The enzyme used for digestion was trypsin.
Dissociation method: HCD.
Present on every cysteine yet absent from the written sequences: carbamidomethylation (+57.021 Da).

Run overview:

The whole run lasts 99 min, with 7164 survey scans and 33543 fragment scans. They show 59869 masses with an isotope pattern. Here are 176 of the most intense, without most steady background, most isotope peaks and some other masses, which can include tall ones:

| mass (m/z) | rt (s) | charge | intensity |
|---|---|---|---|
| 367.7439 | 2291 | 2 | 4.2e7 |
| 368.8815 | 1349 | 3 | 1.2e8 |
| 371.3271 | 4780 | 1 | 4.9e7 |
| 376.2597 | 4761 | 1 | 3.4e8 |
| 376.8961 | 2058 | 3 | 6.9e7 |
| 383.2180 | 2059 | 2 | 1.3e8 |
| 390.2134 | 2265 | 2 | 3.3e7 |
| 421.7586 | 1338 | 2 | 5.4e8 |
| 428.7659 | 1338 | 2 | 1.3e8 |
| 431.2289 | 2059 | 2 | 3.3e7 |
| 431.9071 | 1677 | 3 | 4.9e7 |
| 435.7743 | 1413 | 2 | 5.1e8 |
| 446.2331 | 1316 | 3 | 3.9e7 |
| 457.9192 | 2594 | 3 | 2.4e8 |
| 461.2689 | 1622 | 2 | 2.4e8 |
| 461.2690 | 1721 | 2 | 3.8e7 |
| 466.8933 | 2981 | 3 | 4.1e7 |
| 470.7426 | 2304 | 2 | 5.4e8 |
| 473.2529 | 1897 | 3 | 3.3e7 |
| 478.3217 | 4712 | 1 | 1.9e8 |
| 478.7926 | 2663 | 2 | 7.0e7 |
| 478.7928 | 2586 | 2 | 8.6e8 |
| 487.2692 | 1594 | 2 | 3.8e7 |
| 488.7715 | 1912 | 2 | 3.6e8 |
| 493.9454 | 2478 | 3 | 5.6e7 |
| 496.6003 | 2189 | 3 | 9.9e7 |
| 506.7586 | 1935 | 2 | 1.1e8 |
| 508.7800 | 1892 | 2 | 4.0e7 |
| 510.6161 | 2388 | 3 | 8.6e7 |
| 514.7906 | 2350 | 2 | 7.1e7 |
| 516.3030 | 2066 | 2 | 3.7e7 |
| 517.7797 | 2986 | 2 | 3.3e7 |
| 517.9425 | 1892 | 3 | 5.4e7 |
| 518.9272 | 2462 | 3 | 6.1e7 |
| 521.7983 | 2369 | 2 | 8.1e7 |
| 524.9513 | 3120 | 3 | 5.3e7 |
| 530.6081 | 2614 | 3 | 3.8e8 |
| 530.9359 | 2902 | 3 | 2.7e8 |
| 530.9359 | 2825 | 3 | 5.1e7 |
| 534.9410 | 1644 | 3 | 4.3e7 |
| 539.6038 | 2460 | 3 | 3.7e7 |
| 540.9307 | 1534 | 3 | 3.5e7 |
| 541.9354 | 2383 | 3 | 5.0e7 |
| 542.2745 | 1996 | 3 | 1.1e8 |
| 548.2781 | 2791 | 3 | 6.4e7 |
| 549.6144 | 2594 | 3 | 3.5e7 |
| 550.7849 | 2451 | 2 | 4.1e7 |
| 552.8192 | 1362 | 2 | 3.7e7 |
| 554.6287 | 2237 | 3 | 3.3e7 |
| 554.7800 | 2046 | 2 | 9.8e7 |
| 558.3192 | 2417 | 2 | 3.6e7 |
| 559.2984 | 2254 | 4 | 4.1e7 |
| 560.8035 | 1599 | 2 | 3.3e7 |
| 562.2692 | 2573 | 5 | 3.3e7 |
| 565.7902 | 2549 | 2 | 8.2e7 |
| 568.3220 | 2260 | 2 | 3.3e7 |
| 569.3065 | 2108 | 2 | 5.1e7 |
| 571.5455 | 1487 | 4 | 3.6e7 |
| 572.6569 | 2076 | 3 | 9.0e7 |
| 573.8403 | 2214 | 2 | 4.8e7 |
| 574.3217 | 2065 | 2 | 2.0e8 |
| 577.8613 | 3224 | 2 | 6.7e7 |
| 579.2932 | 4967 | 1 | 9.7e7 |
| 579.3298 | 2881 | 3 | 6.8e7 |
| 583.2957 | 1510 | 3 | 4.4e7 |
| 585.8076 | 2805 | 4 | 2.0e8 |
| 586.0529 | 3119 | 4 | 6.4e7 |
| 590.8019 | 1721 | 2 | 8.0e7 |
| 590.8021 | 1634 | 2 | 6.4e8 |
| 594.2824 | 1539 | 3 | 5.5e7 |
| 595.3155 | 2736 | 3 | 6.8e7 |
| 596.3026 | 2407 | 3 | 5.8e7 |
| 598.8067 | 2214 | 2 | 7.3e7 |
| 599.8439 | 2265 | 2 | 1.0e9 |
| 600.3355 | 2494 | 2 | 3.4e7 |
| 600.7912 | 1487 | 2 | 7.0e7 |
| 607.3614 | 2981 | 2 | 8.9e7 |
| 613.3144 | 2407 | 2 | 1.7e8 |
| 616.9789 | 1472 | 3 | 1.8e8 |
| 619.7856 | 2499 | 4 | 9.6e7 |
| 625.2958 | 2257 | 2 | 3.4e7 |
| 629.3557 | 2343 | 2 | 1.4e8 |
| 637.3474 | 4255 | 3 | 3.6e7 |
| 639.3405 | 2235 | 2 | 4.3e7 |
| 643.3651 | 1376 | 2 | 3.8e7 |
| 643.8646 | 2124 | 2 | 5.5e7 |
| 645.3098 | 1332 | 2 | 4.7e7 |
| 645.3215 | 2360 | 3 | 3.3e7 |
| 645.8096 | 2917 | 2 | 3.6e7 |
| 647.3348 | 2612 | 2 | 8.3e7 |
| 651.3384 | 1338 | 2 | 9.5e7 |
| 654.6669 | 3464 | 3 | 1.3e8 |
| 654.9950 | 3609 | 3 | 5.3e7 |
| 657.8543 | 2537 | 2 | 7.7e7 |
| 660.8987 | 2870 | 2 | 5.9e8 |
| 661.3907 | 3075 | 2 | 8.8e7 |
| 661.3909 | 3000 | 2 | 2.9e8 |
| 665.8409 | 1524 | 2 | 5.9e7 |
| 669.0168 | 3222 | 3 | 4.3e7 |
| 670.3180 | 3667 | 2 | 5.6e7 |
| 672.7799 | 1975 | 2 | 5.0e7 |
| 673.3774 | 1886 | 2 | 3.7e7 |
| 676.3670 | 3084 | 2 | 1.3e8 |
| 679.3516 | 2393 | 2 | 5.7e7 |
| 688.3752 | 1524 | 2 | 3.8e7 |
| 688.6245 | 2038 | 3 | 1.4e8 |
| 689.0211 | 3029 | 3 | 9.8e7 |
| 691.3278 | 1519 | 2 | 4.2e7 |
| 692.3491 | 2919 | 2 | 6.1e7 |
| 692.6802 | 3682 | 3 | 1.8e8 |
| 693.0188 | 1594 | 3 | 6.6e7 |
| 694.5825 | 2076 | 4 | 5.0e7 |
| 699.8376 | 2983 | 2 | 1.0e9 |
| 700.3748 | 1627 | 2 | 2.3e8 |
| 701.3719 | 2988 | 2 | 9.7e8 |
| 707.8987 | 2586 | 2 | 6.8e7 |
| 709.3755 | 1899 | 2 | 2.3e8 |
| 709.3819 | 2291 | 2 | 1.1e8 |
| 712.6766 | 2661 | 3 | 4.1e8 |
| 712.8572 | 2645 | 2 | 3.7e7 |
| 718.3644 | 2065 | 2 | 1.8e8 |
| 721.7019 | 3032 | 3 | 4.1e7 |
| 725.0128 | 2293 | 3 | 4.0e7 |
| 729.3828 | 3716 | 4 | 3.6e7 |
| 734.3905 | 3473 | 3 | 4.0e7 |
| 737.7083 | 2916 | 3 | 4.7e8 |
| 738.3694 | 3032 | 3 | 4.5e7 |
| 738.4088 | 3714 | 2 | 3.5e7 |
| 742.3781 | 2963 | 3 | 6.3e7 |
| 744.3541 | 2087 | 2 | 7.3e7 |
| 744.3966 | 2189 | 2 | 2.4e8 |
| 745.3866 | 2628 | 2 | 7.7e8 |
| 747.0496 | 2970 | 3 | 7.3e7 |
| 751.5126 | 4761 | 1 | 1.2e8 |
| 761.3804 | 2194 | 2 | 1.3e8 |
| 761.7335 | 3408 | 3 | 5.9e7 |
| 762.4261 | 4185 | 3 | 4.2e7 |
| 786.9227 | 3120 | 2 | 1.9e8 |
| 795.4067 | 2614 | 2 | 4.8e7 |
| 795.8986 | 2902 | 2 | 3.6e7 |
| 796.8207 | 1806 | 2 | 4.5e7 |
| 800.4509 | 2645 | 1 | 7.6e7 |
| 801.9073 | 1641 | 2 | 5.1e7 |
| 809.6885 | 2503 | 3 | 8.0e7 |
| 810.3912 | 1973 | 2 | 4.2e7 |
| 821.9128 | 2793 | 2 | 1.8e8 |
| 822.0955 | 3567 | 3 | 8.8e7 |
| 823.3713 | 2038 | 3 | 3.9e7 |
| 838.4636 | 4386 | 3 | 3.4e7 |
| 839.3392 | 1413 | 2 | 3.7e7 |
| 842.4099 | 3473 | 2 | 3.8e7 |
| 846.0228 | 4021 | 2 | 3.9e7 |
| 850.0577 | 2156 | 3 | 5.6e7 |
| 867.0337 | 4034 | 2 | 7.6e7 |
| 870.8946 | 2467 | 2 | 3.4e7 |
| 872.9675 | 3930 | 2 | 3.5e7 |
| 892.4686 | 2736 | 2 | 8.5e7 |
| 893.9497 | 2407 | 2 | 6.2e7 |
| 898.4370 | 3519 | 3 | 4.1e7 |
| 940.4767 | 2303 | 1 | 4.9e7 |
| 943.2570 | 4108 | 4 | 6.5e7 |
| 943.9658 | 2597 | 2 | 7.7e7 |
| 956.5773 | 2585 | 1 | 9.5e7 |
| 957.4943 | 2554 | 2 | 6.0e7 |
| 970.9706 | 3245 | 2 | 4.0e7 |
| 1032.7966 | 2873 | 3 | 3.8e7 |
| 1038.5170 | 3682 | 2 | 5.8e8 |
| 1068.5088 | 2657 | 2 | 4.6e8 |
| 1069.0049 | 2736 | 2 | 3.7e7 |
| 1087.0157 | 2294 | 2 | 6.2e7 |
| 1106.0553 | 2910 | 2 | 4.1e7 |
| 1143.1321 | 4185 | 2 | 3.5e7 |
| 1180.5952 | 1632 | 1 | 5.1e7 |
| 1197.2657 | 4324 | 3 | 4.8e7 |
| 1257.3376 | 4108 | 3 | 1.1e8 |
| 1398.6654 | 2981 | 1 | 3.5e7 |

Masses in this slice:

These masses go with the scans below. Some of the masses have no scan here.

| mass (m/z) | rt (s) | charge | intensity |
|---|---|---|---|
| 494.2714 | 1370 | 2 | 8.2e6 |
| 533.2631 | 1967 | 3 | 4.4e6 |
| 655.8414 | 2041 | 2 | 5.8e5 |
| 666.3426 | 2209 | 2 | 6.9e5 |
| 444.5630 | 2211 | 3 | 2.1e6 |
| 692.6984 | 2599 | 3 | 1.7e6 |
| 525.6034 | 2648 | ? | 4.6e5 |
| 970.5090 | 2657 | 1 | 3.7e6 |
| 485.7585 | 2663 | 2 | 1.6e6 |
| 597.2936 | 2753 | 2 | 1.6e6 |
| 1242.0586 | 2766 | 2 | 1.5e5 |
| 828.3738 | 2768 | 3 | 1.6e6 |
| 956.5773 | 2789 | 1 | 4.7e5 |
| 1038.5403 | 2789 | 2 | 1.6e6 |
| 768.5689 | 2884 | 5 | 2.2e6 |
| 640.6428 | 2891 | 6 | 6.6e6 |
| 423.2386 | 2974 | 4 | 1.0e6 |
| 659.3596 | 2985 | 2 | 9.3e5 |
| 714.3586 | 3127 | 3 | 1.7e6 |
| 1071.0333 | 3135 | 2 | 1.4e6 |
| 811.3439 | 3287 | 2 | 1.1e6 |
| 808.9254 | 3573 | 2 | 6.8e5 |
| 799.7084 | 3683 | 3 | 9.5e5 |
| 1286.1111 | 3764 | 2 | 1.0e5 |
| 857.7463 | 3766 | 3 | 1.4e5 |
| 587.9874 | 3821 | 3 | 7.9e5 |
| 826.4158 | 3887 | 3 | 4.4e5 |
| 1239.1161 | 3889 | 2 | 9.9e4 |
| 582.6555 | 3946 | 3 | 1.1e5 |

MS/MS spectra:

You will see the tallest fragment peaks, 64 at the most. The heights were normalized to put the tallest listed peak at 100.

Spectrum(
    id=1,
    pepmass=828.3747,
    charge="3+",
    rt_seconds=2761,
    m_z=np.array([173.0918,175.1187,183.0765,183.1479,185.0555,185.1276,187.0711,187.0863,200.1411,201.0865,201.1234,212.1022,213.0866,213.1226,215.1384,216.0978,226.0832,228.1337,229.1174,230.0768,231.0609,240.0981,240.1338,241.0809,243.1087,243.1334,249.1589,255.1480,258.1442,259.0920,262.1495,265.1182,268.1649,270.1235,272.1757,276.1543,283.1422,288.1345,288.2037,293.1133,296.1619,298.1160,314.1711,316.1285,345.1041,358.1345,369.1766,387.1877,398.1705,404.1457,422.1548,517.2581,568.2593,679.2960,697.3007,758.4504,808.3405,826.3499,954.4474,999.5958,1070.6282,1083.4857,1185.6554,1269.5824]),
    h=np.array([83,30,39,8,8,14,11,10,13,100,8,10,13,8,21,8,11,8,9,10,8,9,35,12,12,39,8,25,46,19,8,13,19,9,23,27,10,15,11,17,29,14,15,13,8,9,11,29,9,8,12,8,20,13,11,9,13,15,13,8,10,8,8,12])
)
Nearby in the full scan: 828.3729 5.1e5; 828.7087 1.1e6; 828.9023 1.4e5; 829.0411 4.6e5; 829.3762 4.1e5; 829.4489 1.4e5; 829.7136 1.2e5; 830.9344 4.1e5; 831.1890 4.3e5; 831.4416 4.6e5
Top hit: EALEWLDDNQSVEKEEYEEK (0.90)
Labelled peaks: {"a(2)": 173.09, "b(2)-H2O": 183.08, "int(AL)": 185.13, "b(2)": 201.09, "int(LD-CO)": 201.12, "int(LE-CO)": 215.14, "int(QS)": 216.10, "int(LD)": 229.12, "int(DN)": 230.08, "int(DD)": 231.06, "int(EE-H2O)": 241.08, "int(NQ)": 243.11, "int(LE)": 243.13, "y(2)-H2O": 258.14, "int(EE)": 259.09, "int(EY-CO)": 265.12, "y(2)": 276.15, "int(EW-CO)": 288.13, "int(EY)": 293.11, "b(3)-H2O": 296.16, "int(EW-H2O)": 298.12, "b(3)": 314.17, "int(EW)": 316.13, "int(DDN)": 345.10, "int(DNQ)": 358.13, "y(3)-H2O": 387.19, "int(EEY-H2O)": 404.15, "int(EEY)": 422.15, "y(4)": 568.26, "y(5)-H2O": 679.30, "y(5)": 697.30, "y(6)-H2O": 808.34, "y(6)": 826.35, "y(7)": 954.45, "y(8)": 1083.49, "y(10)": 1269.58}

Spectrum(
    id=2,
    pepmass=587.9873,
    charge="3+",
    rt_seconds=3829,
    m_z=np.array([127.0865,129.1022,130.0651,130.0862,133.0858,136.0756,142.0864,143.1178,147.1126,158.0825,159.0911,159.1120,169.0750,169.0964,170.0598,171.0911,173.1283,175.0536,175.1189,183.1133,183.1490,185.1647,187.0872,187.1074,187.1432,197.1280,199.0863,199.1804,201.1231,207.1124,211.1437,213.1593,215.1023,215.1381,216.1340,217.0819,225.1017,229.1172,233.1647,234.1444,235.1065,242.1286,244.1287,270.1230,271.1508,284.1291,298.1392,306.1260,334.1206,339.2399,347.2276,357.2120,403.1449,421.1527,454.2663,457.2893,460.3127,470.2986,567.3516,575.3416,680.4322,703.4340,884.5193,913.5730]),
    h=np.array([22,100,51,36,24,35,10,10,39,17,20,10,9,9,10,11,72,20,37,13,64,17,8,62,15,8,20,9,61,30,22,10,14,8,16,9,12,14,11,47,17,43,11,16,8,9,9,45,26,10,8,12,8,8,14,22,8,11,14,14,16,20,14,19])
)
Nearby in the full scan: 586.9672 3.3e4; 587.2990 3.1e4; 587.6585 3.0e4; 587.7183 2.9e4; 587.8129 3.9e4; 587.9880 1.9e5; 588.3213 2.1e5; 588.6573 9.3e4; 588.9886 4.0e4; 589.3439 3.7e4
Top hit: M(+15.99)WSIVTDPIKDLISK (0.98)
Labelled peaks: {"y(1)-H2O": 129.10, "y(1)-NH3": 130.09, "y(1)": 147.11, "imm. W": 159.09, "y(2)-H2O": 216.13, "y(2)": 234.14, "b(2)-CH4SO": 270.12, "a(2)": 306.13, "b(2)": 334.12, "int(PIK)": 339.24, "y(3)": 347.23, "int(IKD)": 357.21, "b(3)-H2O": 403.14, "b(3)": 421.15, "int(DPIK)": 454.27, "y(8)++": 457.29, "y(4)": 460.31, "int(IKDL)": 470.30, "int(PIKDL)": 567.35, "y(5)": 575.34, "int(PIKDLI)": 680.43, "y(6)": 703.43, "y(8)": 913.57}

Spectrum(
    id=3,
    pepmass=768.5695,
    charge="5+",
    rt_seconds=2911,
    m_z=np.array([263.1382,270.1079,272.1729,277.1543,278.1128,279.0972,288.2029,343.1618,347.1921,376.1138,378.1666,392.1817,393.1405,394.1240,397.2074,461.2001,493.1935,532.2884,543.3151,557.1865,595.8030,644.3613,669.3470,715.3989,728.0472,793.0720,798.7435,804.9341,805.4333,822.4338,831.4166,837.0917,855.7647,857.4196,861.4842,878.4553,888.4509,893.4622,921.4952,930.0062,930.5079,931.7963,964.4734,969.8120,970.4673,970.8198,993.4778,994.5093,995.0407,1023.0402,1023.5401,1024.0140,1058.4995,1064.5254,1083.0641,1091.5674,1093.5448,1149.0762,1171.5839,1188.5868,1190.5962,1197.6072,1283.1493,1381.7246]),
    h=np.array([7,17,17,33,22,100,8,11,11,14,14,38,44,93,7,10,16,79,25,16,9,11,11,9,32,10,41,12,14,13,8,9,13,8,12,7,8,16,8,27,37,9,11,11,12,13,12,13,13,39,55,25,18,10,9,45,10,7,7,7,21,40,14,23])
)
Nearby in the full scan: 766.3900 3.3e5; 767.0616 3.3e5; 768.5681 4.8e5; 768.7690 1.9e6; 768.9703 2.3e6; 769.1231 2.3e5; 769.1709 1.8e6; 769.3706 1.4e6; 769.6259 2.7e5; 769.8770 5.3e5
Top hit: IYDYDVYNDLGNPDHGEHLARPILGGSSTHPYPR (0.99)
Labelled peaks: {"int(VY)": 263.14, "y(2)": 272.17, "b(2)": 277.15, "int(YN)": 278.11, "int(YD)": 279.10, "int(NDL)": 343.16, "int(YDV)": 378.17, "b(3)": 392.18, "int(YND)": 393.14, "int(DYD)": 394.12, "int(DYDV)": 493.19, "y(4)": 532.29, "int(YDYD)": 557.19, "y(5)": 669.35, "y(20)+++": 728.05, "y(22)+++": 798.74, "y(15)++": 804.93, "y(15)++ isotope": 805.43, "y(24)+++": 855.76, "y(7)": 857.42, "y(16)++": 861.48, "y(25)+++": 893.46, "y(17)-NH3++": 921.50, "y(17)++": 930.01, "y(17)++ isotope": 930.51, "y(26)+++": 931.80, "y(27)+++": 969.81, "y(19)++": 1023.04, "y(19)++ isotope": 1023.54, "y(10)": 1058.50, "y(20)-NH3++": 1083.06, "y(20)++": 1091.57, "y(21)++": 1149.08, "y(11)": 1171.58, "y(22)-H2O++": 1188.59, "y(22)++": 1197.61, "y(24)++": 1283.15, "y(13)": 1381.72}

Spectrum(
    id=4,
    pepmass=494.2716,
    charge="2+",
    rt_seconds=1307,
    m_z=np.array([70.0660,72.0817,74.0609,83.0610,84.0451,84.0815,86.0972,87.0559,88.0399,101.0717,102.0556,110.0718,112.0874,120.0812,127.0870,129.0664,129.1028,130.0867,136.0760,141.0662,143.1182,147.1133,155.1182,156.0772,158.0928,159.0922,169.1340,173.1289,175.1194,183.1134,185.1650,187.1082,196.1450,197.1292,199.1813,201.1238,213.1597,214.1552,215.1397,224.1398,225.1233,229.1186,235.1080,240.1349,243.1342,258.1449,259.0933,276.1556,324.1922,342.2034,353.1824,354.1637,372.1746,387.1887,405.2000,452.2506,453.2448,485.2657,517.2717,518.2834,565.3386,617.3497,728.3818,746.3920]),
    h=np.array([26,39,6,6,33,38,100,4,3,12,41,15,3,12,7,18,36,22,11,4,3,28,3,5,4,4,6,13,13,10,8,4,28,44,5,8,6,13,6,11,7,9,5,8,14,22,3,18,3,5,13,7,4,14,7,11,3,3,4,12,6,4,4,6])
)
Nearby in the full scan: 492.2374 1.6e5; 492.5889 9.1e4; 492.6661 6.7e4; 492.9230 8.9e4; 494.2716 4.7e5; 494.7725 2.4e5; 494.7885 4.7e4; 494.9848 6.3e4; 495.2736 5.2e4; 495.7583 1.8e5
Top hit: QIEVLEEK (0.99)
Labelled peaks: {"imm. V": 72.08, "imm. E-H2O": 84.05, "imm. K-NH3": 84.08, "imm. L/I": 86.10, "a(1)": 101.07, "imm. E": 102.06, "y(1)-H2O": 129.10, "y(1)-NH3": 130.09, "y(1)": 147.11, "int(VL-CO)": 185.17, "int(EV-CO)": 201.12, "int(VL)": 213.16, "a(2)": 214.16, "int(IE-CO)": 215.14, "b(2)-H2O": 224.14, "b(2)-NH3": 225.12, "int(EV)": 229.12, "int(IE)": 243.13, "y(2)-H2O": 258.14, "int(EE)": 259.09, "y(2)": 276.16, "int(IEV-H2O)": 324.19, "int(IEV)": 342.20, "b(3)-H2O": 353.18, "b(3)-NH3": 354.16, "int(LEE)": 372.17, "y(3)-H2O": 387.19, "y(3)": 405.20, "b(4)-H2O": 452.25, "parent-H2O++": 485.27, "y(4)": 518.28, "b(5)-H2O": 565.34, "y(5)": 617.35, "y(6)-H2O": 728.38, "y(6)": 746.39}

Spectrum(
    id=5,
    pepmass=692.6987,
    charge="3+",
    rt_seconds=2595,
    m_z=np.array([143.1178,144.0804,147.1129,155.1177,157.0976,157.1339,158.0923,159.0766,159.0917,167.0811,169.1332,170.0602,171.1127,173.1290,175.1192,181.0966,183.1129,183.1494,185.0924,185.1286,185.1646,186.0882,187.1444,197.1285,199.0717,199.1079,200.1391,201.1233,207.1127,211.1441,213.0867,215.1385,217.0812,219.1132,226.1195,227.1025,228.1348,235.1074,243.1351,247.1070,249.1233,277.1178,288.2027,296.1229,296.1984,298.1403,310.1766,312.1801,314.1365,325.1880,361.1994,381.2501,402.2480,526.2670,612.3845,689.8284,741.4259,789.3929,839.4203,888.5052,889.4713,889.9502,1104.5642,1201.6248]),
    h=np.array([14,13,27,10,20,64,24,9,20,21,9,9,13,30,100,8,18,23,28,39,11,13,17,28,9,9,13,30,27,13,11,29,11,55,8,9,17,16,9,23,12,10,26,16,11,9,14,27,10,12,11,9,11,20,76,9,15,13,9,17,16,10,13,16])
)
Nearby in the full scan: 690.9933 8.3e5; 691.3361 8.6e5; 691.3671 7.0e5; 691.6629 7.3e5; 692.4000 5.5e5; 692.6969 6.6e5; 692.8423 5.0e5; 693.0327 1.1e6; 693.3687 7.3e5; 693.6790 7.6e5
Top hit: AILTVLSPNDRNSYDLER (0.55) or AILTVLSPN(+0.98)DRNSYNLER (0.05)
Labelled peaks under the best match: {"a(2)": 157.13, "y(1)-NH3": 158.09, "y(1)": 175.12, "b(2)": 185.13, "b(4)-H2O": 381.25, "y(11)++": 689.83, "y(14)++": 839.42, "y(15)++": 889.95}

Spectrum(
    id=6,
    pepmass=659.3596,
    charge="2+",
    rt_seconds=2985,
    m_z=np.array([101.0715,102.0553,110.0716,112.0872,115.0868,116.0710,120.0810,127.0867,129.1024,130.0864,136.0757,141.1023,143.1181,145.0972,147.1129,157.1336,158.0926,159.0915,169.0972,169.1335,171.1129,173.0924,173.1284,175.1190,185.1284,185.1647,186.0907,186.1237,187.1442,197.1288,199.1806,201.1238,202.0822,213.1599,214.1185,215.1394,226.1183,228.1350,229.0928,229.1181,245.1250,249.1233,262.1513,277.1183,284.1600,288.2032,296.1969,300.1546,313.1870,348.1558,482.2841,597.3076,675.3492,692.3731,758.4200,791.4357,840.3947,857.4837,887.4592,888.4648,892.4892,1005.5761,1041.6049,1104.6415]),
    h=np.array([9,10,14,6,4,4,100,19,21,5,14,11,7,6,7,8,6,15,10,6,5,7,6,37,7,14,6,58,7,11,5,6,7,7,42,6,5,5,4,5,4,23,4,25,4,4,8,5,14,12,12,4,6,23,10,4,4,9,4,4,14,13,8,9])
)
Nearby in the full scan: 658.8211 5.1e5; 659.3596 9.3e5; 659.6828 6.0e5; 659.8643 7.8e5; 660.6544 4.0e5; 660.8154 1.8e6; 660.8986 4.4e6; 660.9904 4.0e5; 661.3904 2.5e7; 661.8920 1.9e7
Top hit: FEALVNNLIER (0.55)
Labelled peaks: {"imm. E": 102.06, "imm. R-NH3": 112.09, "imm. F": 120.08, "y(1)-NH3": 158.09, "y(1)": 175.12, "a(2)": 249.12, "b(2)": 277.12, "b(3)": 348.16, "y(6)": 758.42, "y(7)": 857.48, "y(9)": 1041.60}
Apparently also in the isolation window: NVVLTVPVSFSR, 2+, precursor 659.38. Ions: b(2) 214.12, y(2) 262.15, b(3) 313.19, y(6) 692.37, y(7) 791.44, y(8) 892.49, y(9) 1005.58, y(10) 1104.64

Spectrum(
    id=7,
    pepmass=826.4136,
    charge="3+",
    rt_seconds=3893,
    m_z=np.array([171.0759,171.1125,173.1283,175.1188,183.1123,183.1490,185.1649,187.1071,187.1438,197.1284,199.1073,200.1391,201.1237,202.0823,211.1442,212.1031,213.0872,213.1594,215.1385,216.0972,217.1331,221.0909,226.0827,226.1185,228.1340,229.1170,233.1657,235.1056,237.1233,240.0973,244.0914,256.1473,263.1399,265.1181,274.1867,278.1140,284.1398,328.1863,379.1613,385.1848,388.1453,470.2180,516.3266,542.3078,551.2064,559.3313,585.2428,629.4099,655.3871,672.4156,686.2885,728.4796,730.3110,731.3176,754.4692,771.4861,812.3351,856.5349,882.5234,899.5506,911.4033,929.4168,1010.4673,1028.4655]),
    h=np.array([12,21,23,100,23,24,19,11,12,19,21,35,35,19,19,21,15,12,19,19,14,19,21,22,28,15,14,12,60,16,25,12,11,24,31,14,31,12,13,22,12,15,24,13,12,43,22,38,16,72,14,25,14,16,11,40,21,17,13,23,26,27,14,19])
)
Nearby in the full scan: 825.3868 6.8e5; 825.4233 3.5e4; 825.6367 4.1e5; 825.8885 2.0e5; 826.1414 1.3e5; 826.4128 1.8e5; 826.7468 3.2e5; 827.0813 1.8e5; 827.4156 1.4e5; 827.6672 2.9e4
Top hit: TPWWDGSVVYGSNEQVLNK(+43.01)VR (0.90)
Labelled peaks: {"a(2)": 171.11, "y(1)": 175.12, "b(2)": 199.11, "y(2)": 274.19, "b(3)": 385.18, "int(GSNE)": 388.15, "int(PWW)": 470.22, "y(4)-NH3": 542.31, "y(4)": 559.33, "int(PWWD)": 585.24, "y(5)-NH3": 655.39, "y(5)": 672.42, "b(5)": 686.29, "y(6)-NH3": 754.47, "y(6)": 771.49, "b(7)-H2O": 812.34, "y(7)-NH3": 882.52, "y(7)": 899.55, "b(8)-H2O": 911.40, "b(8)": 929.42, "b(9)-H2O": 1010.47, "b(9)": 1028.47}

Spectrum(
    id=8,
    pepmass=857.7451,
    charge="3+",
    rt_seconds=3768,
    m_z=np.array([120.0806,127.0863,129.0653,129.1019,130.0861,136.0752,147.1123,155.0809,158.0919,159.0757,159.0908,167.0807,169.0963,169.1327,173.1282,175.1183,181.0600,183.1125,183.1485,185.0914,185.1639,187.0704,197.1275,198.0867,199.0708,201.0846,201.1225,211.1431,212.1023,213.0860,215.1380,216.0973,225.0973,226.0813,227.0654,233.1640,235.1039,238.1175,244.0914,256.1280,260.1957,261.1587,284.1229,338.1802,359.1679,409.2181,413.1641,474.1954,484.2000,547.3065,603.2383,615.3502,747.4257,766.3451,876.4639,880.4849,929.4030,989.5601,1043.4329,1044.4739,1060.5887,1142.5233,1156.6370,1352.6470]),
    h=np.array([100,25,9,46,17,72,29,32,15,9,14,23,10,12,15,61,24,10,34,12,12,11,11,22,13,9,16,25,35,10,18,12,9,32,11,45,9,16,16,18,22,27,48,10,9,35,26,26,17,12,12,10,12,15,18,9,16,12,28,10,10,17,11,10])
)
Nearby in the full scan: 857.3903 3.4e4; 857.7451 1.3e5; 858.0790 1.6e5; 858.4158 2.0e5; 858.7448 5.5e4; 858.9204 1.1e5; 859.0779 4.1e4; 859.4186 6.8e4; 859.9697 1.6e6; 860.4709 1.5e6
Top hit: FITPSAPNFDEPLVNYNQDAYR (0.90)
Labelled peaks: {"imm. F": 120.08, "imm. Y": 136.08, "y(1)-NH3": 158.09, "y(1)": 175.12, "a(2)": 233.16, "int(PSA-H2O)": 238.12, "int(PSA)": 256.13, "b(2)": 261.16, "y(2)": 338.18, "int(PNF)": 359.17, "y(3)": 409.22, "int(PNFD)": 474.20, "int(PNFDE)": 603.24, "y(6)": 766.35, "y(7)": 929.40, "y(9)": 1142.52, "y(11)": 1352.65}
Apparently also in the isolation window: QDPGEEAIESLSAELK, 2+, precursor 858.42. Ions: y(1) 147.11, b(2) 244.09, y(2) 260.20, y(5) 547.31, y(7) 747.43, y(8) 876.46, y(10) 1060.59

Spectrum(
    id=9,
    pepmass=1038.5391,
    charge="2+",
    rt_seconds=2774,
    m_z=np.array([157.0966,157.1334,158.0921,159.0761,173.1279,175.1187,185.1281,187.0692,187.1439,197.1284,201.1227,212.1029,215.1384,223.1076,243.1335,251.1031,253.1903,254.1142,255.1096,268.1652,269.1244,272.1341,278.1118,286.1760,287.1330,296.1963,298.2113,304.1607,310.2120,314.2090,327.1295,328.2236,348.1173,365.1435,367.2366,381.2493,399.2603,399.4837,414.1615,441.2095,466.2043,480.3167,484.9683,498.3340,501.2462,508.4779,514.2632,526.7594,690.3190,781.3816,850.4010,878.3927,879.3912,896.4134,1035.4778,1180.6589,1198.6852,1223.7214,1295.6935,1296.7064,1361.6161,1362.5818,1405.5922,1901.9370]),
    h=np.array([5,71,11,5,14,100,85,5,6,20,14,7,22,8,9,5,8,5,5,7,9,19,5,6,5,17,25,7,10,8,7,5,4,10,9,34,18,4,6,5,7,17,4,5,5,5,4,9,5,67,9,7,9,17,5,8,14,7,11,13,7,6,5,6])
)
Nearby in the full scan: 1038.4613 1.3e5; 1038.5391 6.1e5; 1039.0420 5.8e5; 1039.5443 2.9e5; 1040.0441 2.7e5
Top hit: AILTVLSPNDRN(+0.98)SYNLER (0.90)
Labelled peaks: {"a(2)": 157.13, "y(1)-NH3": 158.09, "int(TV-CO)": 173.13, "y(1)": 175.12, "b(2)": 185.13, "int(LT-CO)": 187.14, "int(LT-H2O)": 197.13, "int(TV)": 201.12, "int(PN)": 212.10, "int(LT)": 215.14, "int(SY-CO)": 223.11, "int(LE)": 243.13, "int(SY)": 251.10, "int(DR)": 272.13, "int(YN)": 278.11, "y(2)-NH3": 287.13, "int(LTV-H2O)": 296.20, "b(3)": 298.21, "y(2)": 304.16, "int(ILT-H2O)": 310.21, "int(LTV)": 314.21, "int(PND)": 327.13, "int(ILT)": 328.22, "int(SYN)": 365.14, "b(4)-H2O": 381.25, "b(4)": 399.26, "int(SPND)": 414.16, "b(5)-H2O": 480.32, "b(5)": 498.33, "y(4)-NH3": 514.26, "y(6)": 781.38, "y(7)-H2O": 878.39, "y(7)-NH3": 879.39, "y(7)": 896.41, "y(8)-NH3": 1035.48, "b(11)": 1180.66, "b(12)": 1295.69, "b(12) isotope": 1296.71, "y(11)-NH3": 1361.62, "b(17)": 1901.94}

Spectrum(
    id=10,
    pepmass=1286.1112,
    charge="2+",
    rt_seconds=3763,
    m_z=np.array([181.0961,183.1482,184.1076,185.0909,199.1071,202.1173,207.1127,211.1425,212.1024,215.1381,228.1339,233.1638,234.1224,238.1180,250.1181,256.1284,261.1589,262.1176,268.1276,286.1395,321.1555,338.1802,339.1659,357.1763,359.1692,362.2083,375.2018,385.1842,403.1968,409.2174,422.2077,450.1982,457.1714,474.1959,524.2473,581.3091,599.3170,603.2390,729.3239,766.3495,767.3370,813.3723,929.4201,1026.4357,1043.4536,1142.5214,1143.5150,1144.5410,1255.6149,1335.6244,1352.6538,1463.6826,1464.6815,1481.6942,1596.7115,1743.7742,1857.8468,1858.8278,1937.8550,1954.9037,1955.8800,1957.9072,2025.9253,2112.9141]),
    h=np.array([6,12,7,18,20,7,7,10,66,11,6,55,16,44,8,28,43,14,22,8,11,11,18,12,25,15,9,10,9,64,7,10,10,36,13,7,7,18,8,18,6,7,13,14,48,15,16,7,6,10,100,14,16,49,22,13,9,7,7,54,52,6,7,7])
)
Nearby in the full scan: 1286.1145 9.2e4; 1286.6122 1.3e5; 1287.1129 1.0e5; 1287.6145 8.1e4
Same neutral mass as scan 8, in a different charge state and at about the same time. Shared peaks include scan 8's b(2), y(2), y(3), y(6), y(7), y(9) and y(11).
Top hit: FITPSAPNFDEPLVNYNQDAYR (0.99)
Labelled peaks: {"int(TP-H2O)": 181.10, "int(PL-CO)": 183.15, "int(PN-CO)": 184.11, "int(PS)": 185.09, "int(TP)": 199.11, "int(PL)": 211.14, "int(PN)": 212.10, "int(IT)": 215.14, "a(2)": 233.16, "int(NF-CO)": 234.12, "int(PSA-H2O)": 238.12, "int(PSA)": 256.13, "b(2)": 261.16, "int(NF)": 262.12, "int(TPS-H2O)": 268.13, "int(TPS)": 286.14, "y(2)-NH3": 321.16, "y(2)": 338.18, "int(TPSA)": 357.18, "int(PNF)": 359.17, "b(3)": 362.21, "y(3)": 409.22, "int(PNFD)": 474.20, "y(4)": 524.25, "b(6)-H2O": 599.32, "int(PNFDE)": 603.24, "y(6)": 766.35, "y(7)": 929.42, "y(8)-NH3": 1026.44, "y(8)": 1043.45, "y(9)": 1142.52, "y(9) isotope": 1143.52, "y(10)": 1255.61, "y(11)-NH3": 1335.62, "y(11)": 1352.65, "y(12)-H2O": 1463.68, "y(12)-NH3": 1464.68, "y(12)": 1481.69, "y(13)": 1596.71, "y(14)": 1743.77, "y(15)": 1857.85, "y(16)-NH3": 1937.86, "y(16)": 1954.90, "y(17)": 2025.93}

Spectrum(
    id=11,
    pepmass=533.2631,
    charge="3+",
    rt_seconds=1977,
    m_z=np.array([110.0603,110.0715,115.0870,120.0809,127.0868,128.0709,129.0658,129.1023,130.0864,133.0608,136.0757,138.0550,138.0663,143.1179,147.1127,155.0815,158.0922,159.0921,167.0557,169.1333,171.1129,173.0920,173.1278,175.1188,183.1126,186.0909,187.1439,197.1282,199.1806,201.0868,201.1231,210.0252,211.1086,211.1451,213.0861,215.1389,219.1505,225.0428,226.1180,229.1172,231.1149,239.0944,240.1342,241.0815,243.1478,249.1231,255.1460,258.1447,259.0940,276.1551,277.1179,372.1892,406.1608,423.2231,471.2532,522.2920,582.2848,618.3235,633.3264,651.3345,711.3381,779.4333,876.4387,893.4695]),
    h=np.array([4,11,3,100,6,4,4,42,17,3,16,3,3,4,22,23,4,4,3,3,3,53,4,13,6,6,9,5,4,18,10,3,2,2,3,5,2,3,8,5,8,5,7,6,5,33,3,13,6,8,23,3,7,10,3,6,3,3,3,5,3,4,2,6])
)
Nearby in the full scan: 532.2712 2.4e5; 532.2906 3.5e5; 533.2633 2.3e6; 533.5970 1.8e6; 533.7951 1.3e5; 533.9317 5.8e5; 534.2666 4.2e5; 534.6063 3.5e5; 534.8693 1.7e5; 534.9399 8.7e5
Top hit: AEFEEVNKEVFEK (0.99)
Labelled peaks: {"imm. F": 120.08, "y(1)-H2O": 129.10, "y(1)-NH3": 130.09, "y(1)": 147.11, "a(2)": 173.09, "b(2)": 201.09, "int(EV-CO)": 201.12, "int(EV-H2O)": 211.11, "int(EV)": 229.12, "int(EE-H2O)": 241.08, "int(EF-CO)": 249.12, "y(2)-H2O": 258.14, "int(EE)": 259.09, "y(2)": 276.16, "int(EF)": 277.12, "int(NKE)": 372.19, "int(EFE)": 406.16, "y(3)": 423.22, "int(EVNK)": 471.25, "y(4)": 522.29, "y(5)-H2O": 633.33, "y(5)": 651.33, "y(6)": 779.43, "y(7)-NH3": 876.44, "y(7)": 893.47}

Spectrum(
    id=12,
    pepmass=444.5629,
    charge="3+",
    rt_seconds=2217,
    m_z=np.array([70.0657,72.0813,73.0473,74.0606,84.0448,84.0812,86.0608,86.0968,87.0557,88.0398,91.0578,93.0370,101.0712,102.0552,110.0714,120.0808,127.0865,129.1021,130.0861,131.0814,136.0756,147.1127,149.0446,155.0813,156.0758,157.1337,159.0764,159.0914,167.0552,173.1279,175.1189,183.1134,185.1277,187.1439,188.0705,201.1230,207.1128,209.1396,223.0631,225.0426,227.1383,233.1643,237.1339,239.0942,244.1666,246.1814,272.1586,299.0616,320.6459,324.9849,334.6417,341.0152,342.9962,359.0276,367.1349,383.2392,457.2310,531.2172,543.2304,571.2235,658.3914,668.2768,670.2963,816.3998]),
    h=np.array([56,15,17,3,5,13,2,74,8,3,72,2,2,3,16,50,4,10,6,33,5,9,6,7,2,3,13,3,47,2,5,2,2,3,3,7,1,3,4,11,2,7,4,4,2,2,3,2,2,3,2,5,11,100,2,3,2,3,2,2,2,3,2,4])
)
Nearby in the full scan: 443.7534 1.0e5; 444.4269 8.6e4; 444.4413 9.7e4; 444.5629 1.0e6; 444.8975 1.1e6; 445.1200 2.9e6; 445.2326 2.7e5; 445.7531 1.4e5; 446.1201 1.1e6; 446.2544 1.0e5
Top hit: SALFPGFNDHVK (0.99)
Labelled peaks: {"imm. P": 70.07, "imm. V": 72.08, "y(1)++": 74.06, "imm. K-NH3": 84.08, "imm. L/I": 86.10, "imm. N": 87.06, "imm. D": 88.04, "imm. H": 110.07, "imm. F": 120.08, "int(PG-CO)": 127.09, "y(1)-H2O": 129.10, "y(1)-NH3": 130.09, "a(2)": 131.08, "y(1)": 147.11, "int(PG)": 155.08, "int(AL-CO)": 157.13, "b(2)": 159.08, "int(AL)": 185.13, "int(HV-CO)": 209.14, "int(HV)": 237.13, "a(3)": 244.17, "y(2)": 246.18, "b(3)": 272.16, "int(NDH)": 367.13, "y(3)": 383.24, "y(8)++": 457.23, "int(PGFND)": 531.22, "int(PGFNDH)": 668.28, "y(7)": 816.40}

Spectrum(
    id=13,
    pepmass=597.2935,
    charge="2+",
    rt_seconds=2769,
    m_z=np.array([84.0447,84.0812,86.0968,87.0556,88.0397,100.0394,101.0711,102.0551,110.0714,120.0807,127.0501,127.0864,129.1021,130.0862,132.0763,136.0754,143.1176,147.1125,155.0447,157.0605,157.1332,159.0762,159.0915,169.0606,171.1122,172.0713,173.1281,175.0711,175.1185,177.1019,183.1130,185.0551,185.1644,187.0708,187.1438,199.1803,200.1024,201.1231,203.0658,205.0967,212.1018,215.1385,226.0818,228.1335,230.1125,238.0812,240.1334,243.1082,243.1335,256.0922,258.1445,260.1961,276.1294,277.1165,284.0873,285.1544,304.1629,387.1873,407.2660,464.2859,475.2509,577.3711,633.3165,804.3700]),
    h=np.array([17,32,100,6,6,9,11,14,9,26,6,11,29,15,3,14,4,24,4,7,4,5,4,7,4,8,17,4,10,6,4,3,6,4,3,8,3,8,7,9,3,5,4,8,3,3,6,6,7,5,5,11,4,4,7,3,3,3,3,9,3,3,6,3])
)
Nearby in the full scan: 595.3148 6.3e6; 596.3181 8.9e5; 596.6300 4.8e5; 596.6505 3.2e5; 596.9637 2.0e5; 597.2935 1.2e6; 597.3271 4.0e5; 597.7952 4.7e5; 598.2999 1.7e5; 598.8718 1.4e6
Top hit: (+42.01)-GSDSNNLGFLK (0.99)
Labelled peaks: {"imm. K-NH3": 84.08, "imm. L/I": 86.10, "imm. N": 87.06, "imm. D": 88.04, "b(1)": 100.04, "imm. F": 120.08, "y(1)-H2O": 129.10, "y(1)-NH3": 130.09, "y(1)": 147.11, "a(2)": 159.08, "b(2)-H2O": 169.06, "b(2)": 187.07, "y(2)": 260.20, "b(3)-H2O": 284.09, "int(NLG)": 285.15, "y(3)": 407.27, "y(4)": 464.29, "y(5)": 577.37}

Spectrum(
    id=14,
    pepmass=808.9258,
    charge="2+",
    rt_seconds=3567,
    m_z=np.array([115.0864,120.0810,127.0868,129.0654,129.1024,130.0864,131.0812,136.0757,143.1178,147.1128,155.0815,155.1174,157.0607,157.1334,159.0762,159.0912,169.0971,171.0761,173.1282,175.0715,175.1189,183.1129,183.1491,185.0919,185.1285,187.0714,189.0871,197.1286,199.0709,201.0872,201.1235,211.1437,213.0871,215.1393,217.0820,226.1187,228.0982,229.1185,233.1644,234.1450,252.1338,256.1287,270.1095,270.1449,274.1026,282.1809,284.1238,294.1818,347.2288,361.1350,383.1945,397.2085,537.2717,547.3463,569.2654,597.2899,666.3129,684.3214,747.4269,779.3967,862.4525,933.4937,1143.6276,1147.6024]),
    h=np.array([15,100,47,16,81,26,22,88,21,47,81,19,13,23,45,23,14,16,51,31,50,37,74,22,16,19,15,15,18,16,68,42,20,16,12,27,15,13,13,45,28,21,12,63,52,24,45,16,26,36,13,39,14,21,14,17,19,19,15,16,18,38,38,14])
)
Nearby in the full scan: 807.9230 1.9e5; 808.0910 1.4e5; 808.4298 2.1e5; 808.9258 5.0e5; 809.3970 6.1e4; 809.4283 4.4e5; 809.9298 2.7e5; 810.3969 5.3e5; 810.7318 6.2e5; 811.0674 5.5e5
Top hit: LSSADPIADAESIISK (0.99)
Labelled peaks: {"y(1)-H2O": 129.10, "y(1)-NH3": 130.09, "y(1)": 147.11, "a(2)": 173.13, "b(2)-H2O": 183.11, "b(2)": 201.12, "y(2)": 234.15, "b(3)-H2O": 270.14, "int(SAD)": 274.10, "int(PIA)": 282.18, "int(ADP)": 284.12, "y(3)": 347.23, "int(SSAD)": 361.14, "int(ADPI)": 397.21, "y(5)": 547.35, "int(PIADAE)": 597.29, "y(7)": 747.43, "y(8)": 862.45, "y(9)": 933.49, "y(11)": 1143.63}

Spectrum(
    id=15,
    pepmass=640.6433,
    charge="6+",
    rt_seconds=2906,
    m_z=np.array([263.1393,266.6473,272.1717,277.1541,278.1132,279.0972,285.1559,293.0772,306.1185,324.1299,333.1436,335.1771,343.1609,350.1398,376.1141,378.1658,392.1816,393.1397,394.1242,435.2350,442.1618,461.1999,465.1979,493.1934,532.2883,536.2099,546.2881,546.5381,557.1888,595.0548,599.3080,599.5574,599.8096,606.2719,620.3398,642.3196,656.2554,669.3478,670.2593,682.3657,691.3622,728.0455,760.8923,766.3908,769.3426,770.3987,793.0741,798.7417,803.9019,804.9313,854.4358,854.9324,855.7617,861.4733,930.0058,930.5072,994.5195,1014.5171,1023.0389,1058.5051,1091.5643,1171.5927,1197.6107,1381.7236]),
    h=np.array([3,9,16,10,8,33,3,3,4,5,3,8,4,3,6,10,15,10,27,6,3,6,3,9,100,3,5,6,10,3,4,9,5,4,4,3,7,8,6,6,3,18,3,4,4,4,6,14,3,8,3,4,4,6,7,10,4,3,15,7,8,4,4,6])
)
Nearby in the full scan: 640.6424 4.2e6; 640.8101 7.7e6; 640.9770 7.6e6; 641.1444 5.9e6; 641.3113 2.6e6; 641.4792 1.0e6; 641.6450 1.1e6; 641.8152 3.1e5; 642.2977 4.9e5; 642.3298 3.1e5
Same neutral mass as scan 3, at another charge and at about the same time. Shared peaks include scan 3's y(16)++, y(17)++, y(19)++, y(20)++, y(20)+++, y(22)++, y(22)+++ and y(24)+++.
Top hit: IYDYDVYNDLGNPDHGEHLARPILGGSSTHPYPR (0.99)
Labelled peaks: {"int(VY)": 263.14, "y(4)++": 266.65, "y(2)": 272.17, "b(2)": 277.15, "int(YN)": 278.11, "int(YD)": 279.10, "int(LGN)": 285.16, "int(HGE-H2O)": 306.12, "int(HGE)": 324.13, "y(5)++": 335.18, "int(NDL)": 343.16, "int(YDV)": 378.17, "b(3)": 392.18, "int(YND)": 393.14, "int(DYD)": 394.12, "y(3)": 435.24, "int(YDY)": 442.16, "int(DYDV)": 493.19, "y(4)": 532.29, "int(PDHGE)": 536.21, "int(YDYD)": 557.19, "y(17)+++": 620.34, "y(5)": 669.35, "y(19)+++": 682.37, "y(13)++": 691.36, "y(20)+++": 728.05, "y(14)-NH3++": 760.89, "y(21)+++": 766.39, "b(6)": 769.34, "y(6)": 770.40, "y(22)+++": 798.74, "y(15)++": 804.93, "y(24)+++": 855.76, "y(16)++": 861.47, "y(17)++": 930.01, "y(17)++ isotope": 930.51, "y(18)++": 994.52, "y(19)-NH3++": 1014.52, "y(19)++": 1023.04, "y(10)": 1058.51, "y(20)++": 1091.56, "y(11)": 1171.59, "y(22)++": 1197.61, "y(13)": 1381.72}

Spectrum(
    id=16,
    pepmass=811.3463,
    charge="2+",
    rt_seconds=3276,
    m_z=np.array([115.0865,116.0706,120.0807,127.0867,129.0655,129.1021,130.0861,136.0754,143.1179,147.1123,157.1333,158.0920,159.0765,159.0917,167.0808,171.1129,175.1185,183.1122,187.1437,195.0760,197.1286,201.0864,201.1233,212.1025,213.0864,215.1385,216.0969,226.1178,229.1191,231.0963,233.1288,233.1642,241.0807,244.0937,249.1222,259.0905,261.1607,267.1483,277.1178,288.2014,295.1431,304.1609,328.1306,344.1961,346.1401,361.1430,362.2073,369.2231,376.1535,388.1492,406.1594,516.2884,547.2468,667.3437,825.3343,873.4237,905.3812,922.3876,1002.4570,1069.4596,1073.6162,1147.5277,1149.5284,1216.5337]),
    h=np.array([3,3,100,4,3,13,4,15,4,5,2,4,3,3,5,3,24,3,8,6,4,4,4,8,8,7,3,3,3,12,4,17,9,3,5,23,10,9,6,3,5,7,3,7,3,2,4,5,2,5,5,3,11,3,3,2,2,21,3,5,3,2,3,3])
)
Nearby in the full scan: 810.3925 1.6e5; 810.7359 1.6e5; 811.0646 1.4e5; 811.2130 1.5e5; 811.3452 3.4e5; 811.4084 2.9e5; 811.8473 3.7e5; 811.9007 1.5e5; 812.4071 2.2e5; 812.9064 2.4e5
Top hit: EEFFFPYDNEER (0.99)
Labelled peaks: {"imm. F": 120.08, "imm. Y": 136.08, "y(1)-NH3": 158.09, "y(1)": 175.12, "int(NE-CO)": 216.10, "a(2)": 231.10, "b(2)-H2O": 241.08, "int(NE)": 244.09, "int(EF-CO)": 249.12, "b(2)": 259.09, "int(FF-CO)": 267.15, "int(EF)": 277.12, "int(FF)": 295.14, "y(2)": 304.16, "b(3)-H2O": 388.15, "b(3)": 406.16, "y(4)": 547.25, "y(6)": 825.33, "y(7)": 922.39, "y(8)": 1069.46, "y(9)": 1216.53}

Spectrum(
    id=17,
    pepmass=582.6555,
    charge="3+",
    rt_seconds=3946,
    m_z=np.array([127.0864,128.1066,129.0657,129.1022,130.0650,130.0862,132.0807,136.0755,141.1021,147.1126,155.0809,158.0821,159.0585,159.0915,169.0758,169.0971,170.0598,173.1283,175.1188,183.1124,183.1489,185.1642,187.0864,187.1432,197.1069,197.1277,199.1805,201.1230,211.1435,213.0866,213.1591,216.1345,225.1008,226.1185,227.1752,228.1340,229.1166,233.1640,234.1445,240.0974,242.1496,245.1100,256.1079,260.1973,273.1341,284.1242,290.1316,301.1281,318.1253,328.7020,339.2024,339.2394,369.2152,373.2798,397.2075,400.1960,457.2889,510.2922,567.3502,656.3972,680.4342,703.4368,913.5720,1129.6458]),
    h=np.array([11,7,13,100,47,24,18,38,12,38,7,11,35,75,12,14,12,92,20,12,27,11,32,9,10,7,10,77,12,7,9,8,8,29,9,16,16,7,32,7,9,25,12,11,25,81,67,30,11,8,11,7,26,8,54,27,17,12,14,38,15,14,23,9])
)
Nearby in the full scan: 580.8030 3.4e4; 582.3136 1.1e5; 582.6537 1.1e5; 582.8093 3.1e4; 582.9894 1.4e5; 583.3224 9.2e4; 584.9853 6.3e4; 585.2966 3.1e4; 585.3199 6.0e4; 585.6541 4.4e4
Compared with scan 2, the neutral mass is about 16.00 Da lighter. The peaks in common include scan 2's y(1), y(2), y(6), y(8) and y(8)++. Moved by the same mass: that scan's b(2) to 318.13.
Top hit: MWSIVTDPIKDLISK (0.90)
Labelled peaks: {"y(1)-H2O": 129.10, "y(1)-NH3": 130.09, "y(1)": 147.11, "imm. W": 159.09, "y(2)-H2O": 216.13, "y(2)": 234.14, "a(2)": 290.13, "b(2)": 318.13, "int(PIK)": 339.24, "y(8)++": 457.29, "int(PIKDL)": 567.35, "int(PIKDLI)": 680.43, "y(6)": 703.44, "y(8)": 913.57, "y(10)": 1129.65}

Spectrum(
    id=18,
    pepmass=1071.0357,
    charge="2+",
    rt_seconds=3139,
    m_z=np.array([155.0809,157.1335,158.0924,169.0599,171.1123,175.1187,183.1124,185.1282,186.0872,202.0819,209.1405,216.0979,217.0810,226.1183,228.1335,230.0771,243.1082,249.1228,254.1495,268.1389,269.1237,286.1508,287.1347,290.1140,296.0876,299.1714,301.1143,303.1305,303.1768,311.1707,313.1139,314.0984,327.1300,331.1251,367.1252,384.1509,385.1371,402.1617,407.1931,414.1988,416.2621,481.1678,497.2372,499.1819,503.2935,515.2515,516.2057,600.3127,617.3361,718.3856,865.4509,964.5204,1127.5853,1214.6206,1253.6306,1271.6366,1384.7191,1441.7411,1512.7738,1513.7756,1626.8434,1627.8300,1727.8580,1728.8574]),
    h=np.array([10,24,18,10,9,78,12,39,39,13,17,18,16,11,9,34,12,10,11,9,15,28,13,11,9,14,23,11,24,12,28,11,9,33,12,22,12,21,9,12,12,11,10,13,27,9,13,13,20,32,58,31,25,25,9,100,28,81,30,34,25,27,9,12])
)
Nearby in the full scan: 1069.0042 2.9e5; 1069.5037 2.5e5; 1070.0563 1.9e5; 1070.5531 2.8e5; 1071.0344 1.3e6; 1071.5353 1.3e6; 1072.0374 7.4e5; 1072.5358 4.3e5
Top hit: IANDTNAGLGSYVFTNSIQR (0.99)
Labelled peaks: {"a(2)": 157.13, "y(1)-NH3": 158.09, "int(GL)": 171.11, "y(1)": 175.12, "b(2)": 185.13, "int(AN)": 186.09, "int(NS)": 202.08, "int(TN)": 216.10, "int(DT)": 217.08, "int(GLG)": 228.13, "int(ND)": 230.08, "int(NAG)": 243.11, "int(FT)": 249.12, "int(TNA-H2O)": 269.12, "y(2)-NH3": 286.15, "int(TNA)": 287.13, "b(3)": 299.17, "int(AND)": 301.11, "int(TNS)": 303.13, "y(2)": 303.18, "int(NDT-H2O)": 313.11, "int(NDT)": 331.13, "int(ANDT)": 402.16, "int(GSYV)": 407.19, "b(4)": 414.20, "y(3)": 416.26, "b(5)-H2O": 497.24, "y(4)": 503.29, "y(5)-NH3": 600.31, "y(5)": 617.34, "y(6)": 718.39, "y(7)": 865.45, "y(8)": 964.52, "y(9)": 1127.59, "y(10)": 1214.62, "y(11)-H2O": 1253.63, "y(11)": 1271.64, "y(12)": 1384.72, "y(13)": 1441.74, "y(14)": 1512.77, "y(14) isotope": 1513.78, "y(16)": 1727.86, "y(16) isotope": 1728.86}

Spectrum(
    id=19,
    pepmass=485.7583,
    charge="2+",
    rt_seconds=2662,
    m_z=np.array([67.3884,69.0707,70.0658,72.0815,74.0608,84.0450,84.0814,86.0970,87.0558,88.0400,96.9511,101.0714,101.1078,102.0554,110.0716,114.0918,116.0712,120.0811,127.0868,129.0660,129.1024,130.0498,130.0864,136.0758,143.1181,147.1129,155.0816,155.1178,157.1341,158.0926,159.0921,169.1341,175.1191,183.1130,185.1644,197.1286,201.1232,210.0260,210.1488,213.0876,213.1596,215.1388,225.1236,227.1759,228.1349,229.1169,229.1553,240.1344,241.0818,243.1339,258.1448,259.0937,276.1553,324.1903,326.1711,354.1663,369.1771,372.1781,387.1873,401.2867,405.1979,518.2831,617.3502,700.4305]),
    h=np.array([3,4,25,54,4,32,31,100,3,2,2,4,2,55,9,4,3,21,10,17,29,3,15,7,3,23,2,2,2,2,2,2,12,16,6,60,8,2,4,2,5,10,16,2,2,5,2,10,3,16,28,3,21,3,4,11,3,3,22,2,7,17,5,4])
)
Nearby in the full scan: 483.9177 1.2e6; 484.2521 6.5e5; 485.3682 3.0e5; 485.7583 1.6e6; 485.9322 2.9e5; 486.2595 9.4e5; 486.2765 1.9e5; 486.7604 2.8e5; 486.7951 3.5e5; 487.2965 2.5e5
Compared with scan 4, the neutral mass is about 17.03 Da lighter. Recurring here: that scan's y(1), y(2), y(3), y(4) and y(5).
Top hit: (-17.03)-QIEVLEEK (0.99)
Labelled peaks: {"imm. V": 72.08, "a(1)": 84.05, "imm. K-NH3": 84.08, "imm. L/I": 86.10, "imm. Q": 101.07, "imm. K": 101.11, "imm. E": 102.06, "y(1)-H2O": 129.10, "y(1)-NH3": 130.09, "y(1)": 147.11, "int(VL-CO)": 185.16, "a(2)": 197.13, "int(EV-CO)": 201.12, "int(VL)": 213.16, "int(IE-CO)": 215.14, "b(2)": 225.12, "int(EV)": 229.12, "int(EE-H2O)": 241.08, "int(IE)": 243.13, "y(2)-H2O": 258.14, "int(EE)": 259.09, "y(2)": 276.16, "a(3)": 326.17, "b(3)": 354.17, "int(LEE)": 372.18, "y(3)-H2O": 387.19, "y(3)": 405.20, "y(4)": 518.28, "y(5)": 617.35}

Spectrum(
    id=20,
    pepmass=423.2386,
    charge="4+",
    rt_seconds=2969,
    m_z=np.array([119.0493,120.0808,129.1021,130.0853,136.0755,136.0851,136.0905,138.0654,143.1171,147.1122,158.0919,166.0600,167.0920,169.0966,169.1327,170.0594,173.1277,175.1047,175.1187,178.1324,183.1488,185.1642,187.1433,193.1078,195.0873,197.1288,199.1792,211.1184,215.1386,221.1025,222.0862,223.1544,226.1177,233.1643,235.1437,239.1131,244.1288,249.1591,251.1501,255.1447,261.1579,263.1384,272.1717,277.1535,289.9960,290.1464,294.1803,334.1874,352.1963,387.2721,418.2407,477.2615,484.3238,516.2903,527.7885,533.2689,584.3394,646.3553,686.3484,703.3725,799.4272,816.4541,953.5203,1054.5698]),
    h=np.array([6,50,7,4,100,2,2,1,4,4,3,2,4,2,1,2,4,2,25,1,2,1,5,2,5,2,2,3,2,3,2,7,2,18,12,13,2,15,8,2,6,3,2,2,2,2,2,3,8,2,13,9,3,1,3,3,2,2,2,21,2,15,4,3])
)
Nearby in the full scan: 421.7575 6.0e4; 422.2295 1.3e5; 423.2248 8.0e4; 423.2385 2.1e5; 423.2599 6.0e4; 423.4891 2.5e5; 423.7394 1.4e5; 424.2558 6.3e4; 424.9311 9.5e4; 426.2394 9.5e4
Top hit: VYLFLTHLGIDKDR (0.99)
Labelled peaks: {"imm. F": 120.08, "imm. Y": 136.08, "y(1)-NH3": 158.09, "y(1)": 175.12, "int(LT-CO)": 187.14, "int(LT-H2O)": 197.13, "int(TH-CO)": 211.12, "int(LT)": 215.14, "int(TH-H2O)": 221.10, "int(HL-CO)": 223.15, "int(LF-CO)": 233.16, "a(2)": 235.14, "int(TH)": 239.11, "int(DK)": 244.13, "int(YL-CO)": 249.16, "int(HL)": 251.15, "int(LF)": 261.16, "b(2)": 263.14, "int(YL)": 277.15, "y(2)": 290.15, "y(6)++": 352.20, "y(3)": 418.24, "y(8)++": 477.26, "y(9)++": 527.79, "y(4)": 533.27, "y(5)": 646.36, "y(6)-NH3": 686.35, "y(6)": 703.37, "y(7)-NH3": 799.43, "y(7)": 816.45, "y(8)": 953.52, "y(9)": 1054.57}

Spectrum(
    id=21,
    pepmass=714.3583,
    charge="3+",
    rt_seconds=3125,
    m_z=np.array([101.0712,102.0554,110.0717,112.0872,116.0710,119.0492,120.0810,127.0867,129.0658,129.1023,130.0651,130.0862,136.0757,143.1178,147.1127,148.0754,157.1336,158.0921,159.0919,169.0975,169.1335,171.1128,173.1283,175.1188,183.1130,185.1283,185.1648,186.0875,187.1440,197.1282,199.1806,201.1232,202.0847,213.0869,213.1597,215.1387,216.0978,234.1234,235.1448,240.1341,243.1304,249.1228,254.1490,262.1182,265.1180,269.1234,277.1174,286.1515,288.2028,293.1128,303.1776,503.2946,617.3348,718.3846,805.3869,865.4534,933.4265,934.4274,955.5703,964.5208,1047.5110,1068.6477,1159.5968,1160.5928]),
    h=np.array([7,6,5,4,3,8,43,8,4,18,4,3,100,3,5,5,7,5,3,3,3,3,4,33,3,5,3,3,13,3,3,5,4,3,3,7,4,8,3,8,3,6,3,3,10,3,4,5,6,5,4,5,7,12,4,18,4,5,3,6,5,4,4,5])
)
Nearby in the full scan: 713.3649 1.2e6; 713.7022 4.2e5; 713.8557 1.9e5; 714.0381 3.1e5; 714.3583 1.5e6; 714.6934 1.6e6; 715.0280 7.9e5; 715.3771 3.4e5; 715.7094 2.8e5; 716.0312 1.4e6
Same neutral mass as scan 18, at another charge and at about the same time. Recurring here: that scan's b(2), y(1), y(2), y(4), y(5), y(6), y(7) and y(8).
Top hit: IANDTNAGLGSYVFTNSIQR (0.90)
Labelled peaks: {"imm. Q": 101.07, "imm. R-NH3": 112.09, "imm. F": 120.08, "int(AG)": 129.07, "imm. Y": 136.08, "int(GL-CO)": 143.12, "a(2)": 157.13, "y(1)-NH3": 158.09, "int(GL)": 171.11, "int(SI-CO)": 173.13, "y(1)": 175.12, "int(SI-H2O)": 183.11, "b(2)": 185.13, "int(AN)": 186.09, "int(SI)": 201.12, "int(TN)": 216.10, "int(FT)": 249.12, "y(2)-NH3": 286.15, "y(2)": 303.18, "y(4)": 503.29, "y(5)": 617.33, "y(6)": 718.38, "y(7)": 865.45, "y(8)": 964.52}

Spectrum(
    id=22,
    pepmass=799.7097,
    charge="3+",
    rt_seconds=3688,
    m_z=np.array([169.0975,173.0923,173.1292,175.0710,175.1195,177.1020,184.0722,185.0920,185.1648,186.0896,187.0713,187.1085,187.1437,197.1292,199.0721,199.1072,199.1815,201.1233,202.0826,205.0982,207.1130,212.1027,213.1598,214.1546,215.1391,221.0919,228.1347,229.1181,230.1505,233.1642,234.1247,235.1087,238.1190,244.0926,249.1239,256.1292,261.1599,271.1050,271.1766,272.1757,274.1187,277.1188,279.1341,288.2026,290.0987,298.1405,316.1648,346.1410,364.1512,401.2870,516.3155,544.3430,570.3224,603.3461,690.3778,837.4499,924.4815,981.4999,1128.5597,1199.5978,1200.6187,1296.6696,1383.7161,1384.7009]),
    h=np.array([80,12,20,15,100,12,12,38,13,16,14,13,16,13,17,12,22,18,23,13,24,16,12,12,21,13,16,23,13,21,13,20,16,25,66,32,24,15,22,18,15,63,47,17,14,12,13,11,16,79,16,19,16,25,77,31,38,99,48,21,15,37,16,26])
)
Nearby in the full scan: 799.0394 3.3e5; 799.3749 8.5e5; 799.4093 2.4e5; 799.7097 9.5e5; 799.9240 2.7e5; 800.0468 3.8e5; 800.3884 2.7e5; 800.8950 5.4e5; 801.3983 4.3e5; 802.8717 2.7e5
Top hit: FESSSSNSSVSPAFGSFSSDLLR as its M+2 isotope (0.99)
Labelled peaks: {"int(PA)": 169.10, "int(SS)": 175.07, "y(1)": 175.12, "int(FG-CO)": 177.10, "int(SN-H2O)": 184.07, "int(SP)": 185.09, "int(SV)": 187.11, "int(DL-CO)": 201.12, "int(SN)": 202.08, "int(FG)": 205.10, "int(SF-CO)": 207.11, "int(DL)": 229.12, "int(SF)": 235.11, "int(SPA-H2O)": 238.12, "a(2)": 249.12, "int(SPA)": 256.13, "y(2)-NH3": 271.18, "b(2)": 277.12, "y(2)": 288.20, "int(SSD)": 290.10, "int(PAF)": 316.16, "b(3)-H2O": 346.14, "b(3)": 364.15, "y(3)": 401.29, "y(4)": 516.32, "y(5)": 603.35, "y(6)": 690.38, "y(7)": 837.45, "y(8)": 924.48, "y(9)": 981.50, "y(10)": 1128.56, "y(11)": 1199.60, "y(12)": 1296.67}

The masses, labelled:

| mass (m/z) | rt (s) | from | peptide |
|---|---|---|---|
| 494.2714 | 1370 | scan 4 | QIEVLEEK |
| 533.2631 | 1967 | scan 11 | AEFEEVNKEVFEK |
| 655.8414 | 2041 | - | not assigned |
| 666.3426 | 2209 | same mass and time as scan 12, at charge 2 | SALFPGFNDHVK |
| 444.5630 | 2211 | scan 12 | SALFPGFNDHVK |
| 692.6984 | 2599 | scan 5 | AILTVLSPNDRNSYDLER (uncertain) |
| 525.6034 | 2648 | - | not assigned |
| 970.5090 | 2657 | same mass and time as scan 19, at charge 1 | (-17.03)-QIEVLEEK |
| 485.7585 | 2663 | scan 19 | (-17.03)-QIEVLEEK |
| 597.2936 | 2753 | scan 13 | (+42.01)-GSDSNNLGFLK |
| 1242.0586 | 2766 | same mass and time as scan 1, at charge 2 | EALEWLDDNQSVEKEEYEEK |
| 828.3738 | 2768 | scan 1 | EALEWLDDNQSVEKEEYEEK |
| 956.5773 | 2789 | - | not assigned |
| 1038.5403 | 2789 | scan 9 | AILTVLSPNDRN(+0.98)SYNLER |
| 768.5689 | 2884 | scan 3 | IYDYDVYNDLGNPDHGEHLARPILGGSSTHPYPR |
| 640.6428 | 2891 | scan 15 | IYDYDVYNDLGNPDHGEHLARPILGGSSTHPYPR |
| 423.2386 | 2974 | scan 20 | VYLFLTHLGIDKDR |
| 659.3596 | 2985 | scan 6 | FEALVNNLIER (uncertain) |
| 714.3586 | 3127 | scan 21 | IANDTNAGLGSYVFTNSIQR |
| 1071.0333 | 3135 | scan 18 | IANDTNAGLGSYVFTNSIQR |
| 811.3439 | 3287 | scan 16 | EEFFFPYDNEER |
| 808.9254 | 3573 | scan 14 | LSSADPIADAESIISK |
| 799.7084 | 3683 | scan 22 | FESSSSNSSVSPAFGSFSSDLLR as its M+2 isotope |
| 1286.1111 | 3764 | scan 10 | FITPSAPNFDEPLVNYNQDAYR |
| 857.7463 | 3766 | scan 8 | FITPSAPNFDEPLVNYNQDAYR |
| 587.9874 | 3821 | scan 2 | M(+15.99)WSIVTDPIKDLISK |
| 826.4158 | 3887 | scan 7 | TPWWDGSVVYGSNEQVLNK(+43.01)VR |
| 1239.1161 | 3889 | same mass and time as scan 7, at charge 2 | TPWWDGSVVYGSNEQVLNK(+43.01)VR |
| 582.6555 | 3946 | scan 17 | MWSIVTDPIKDLISK |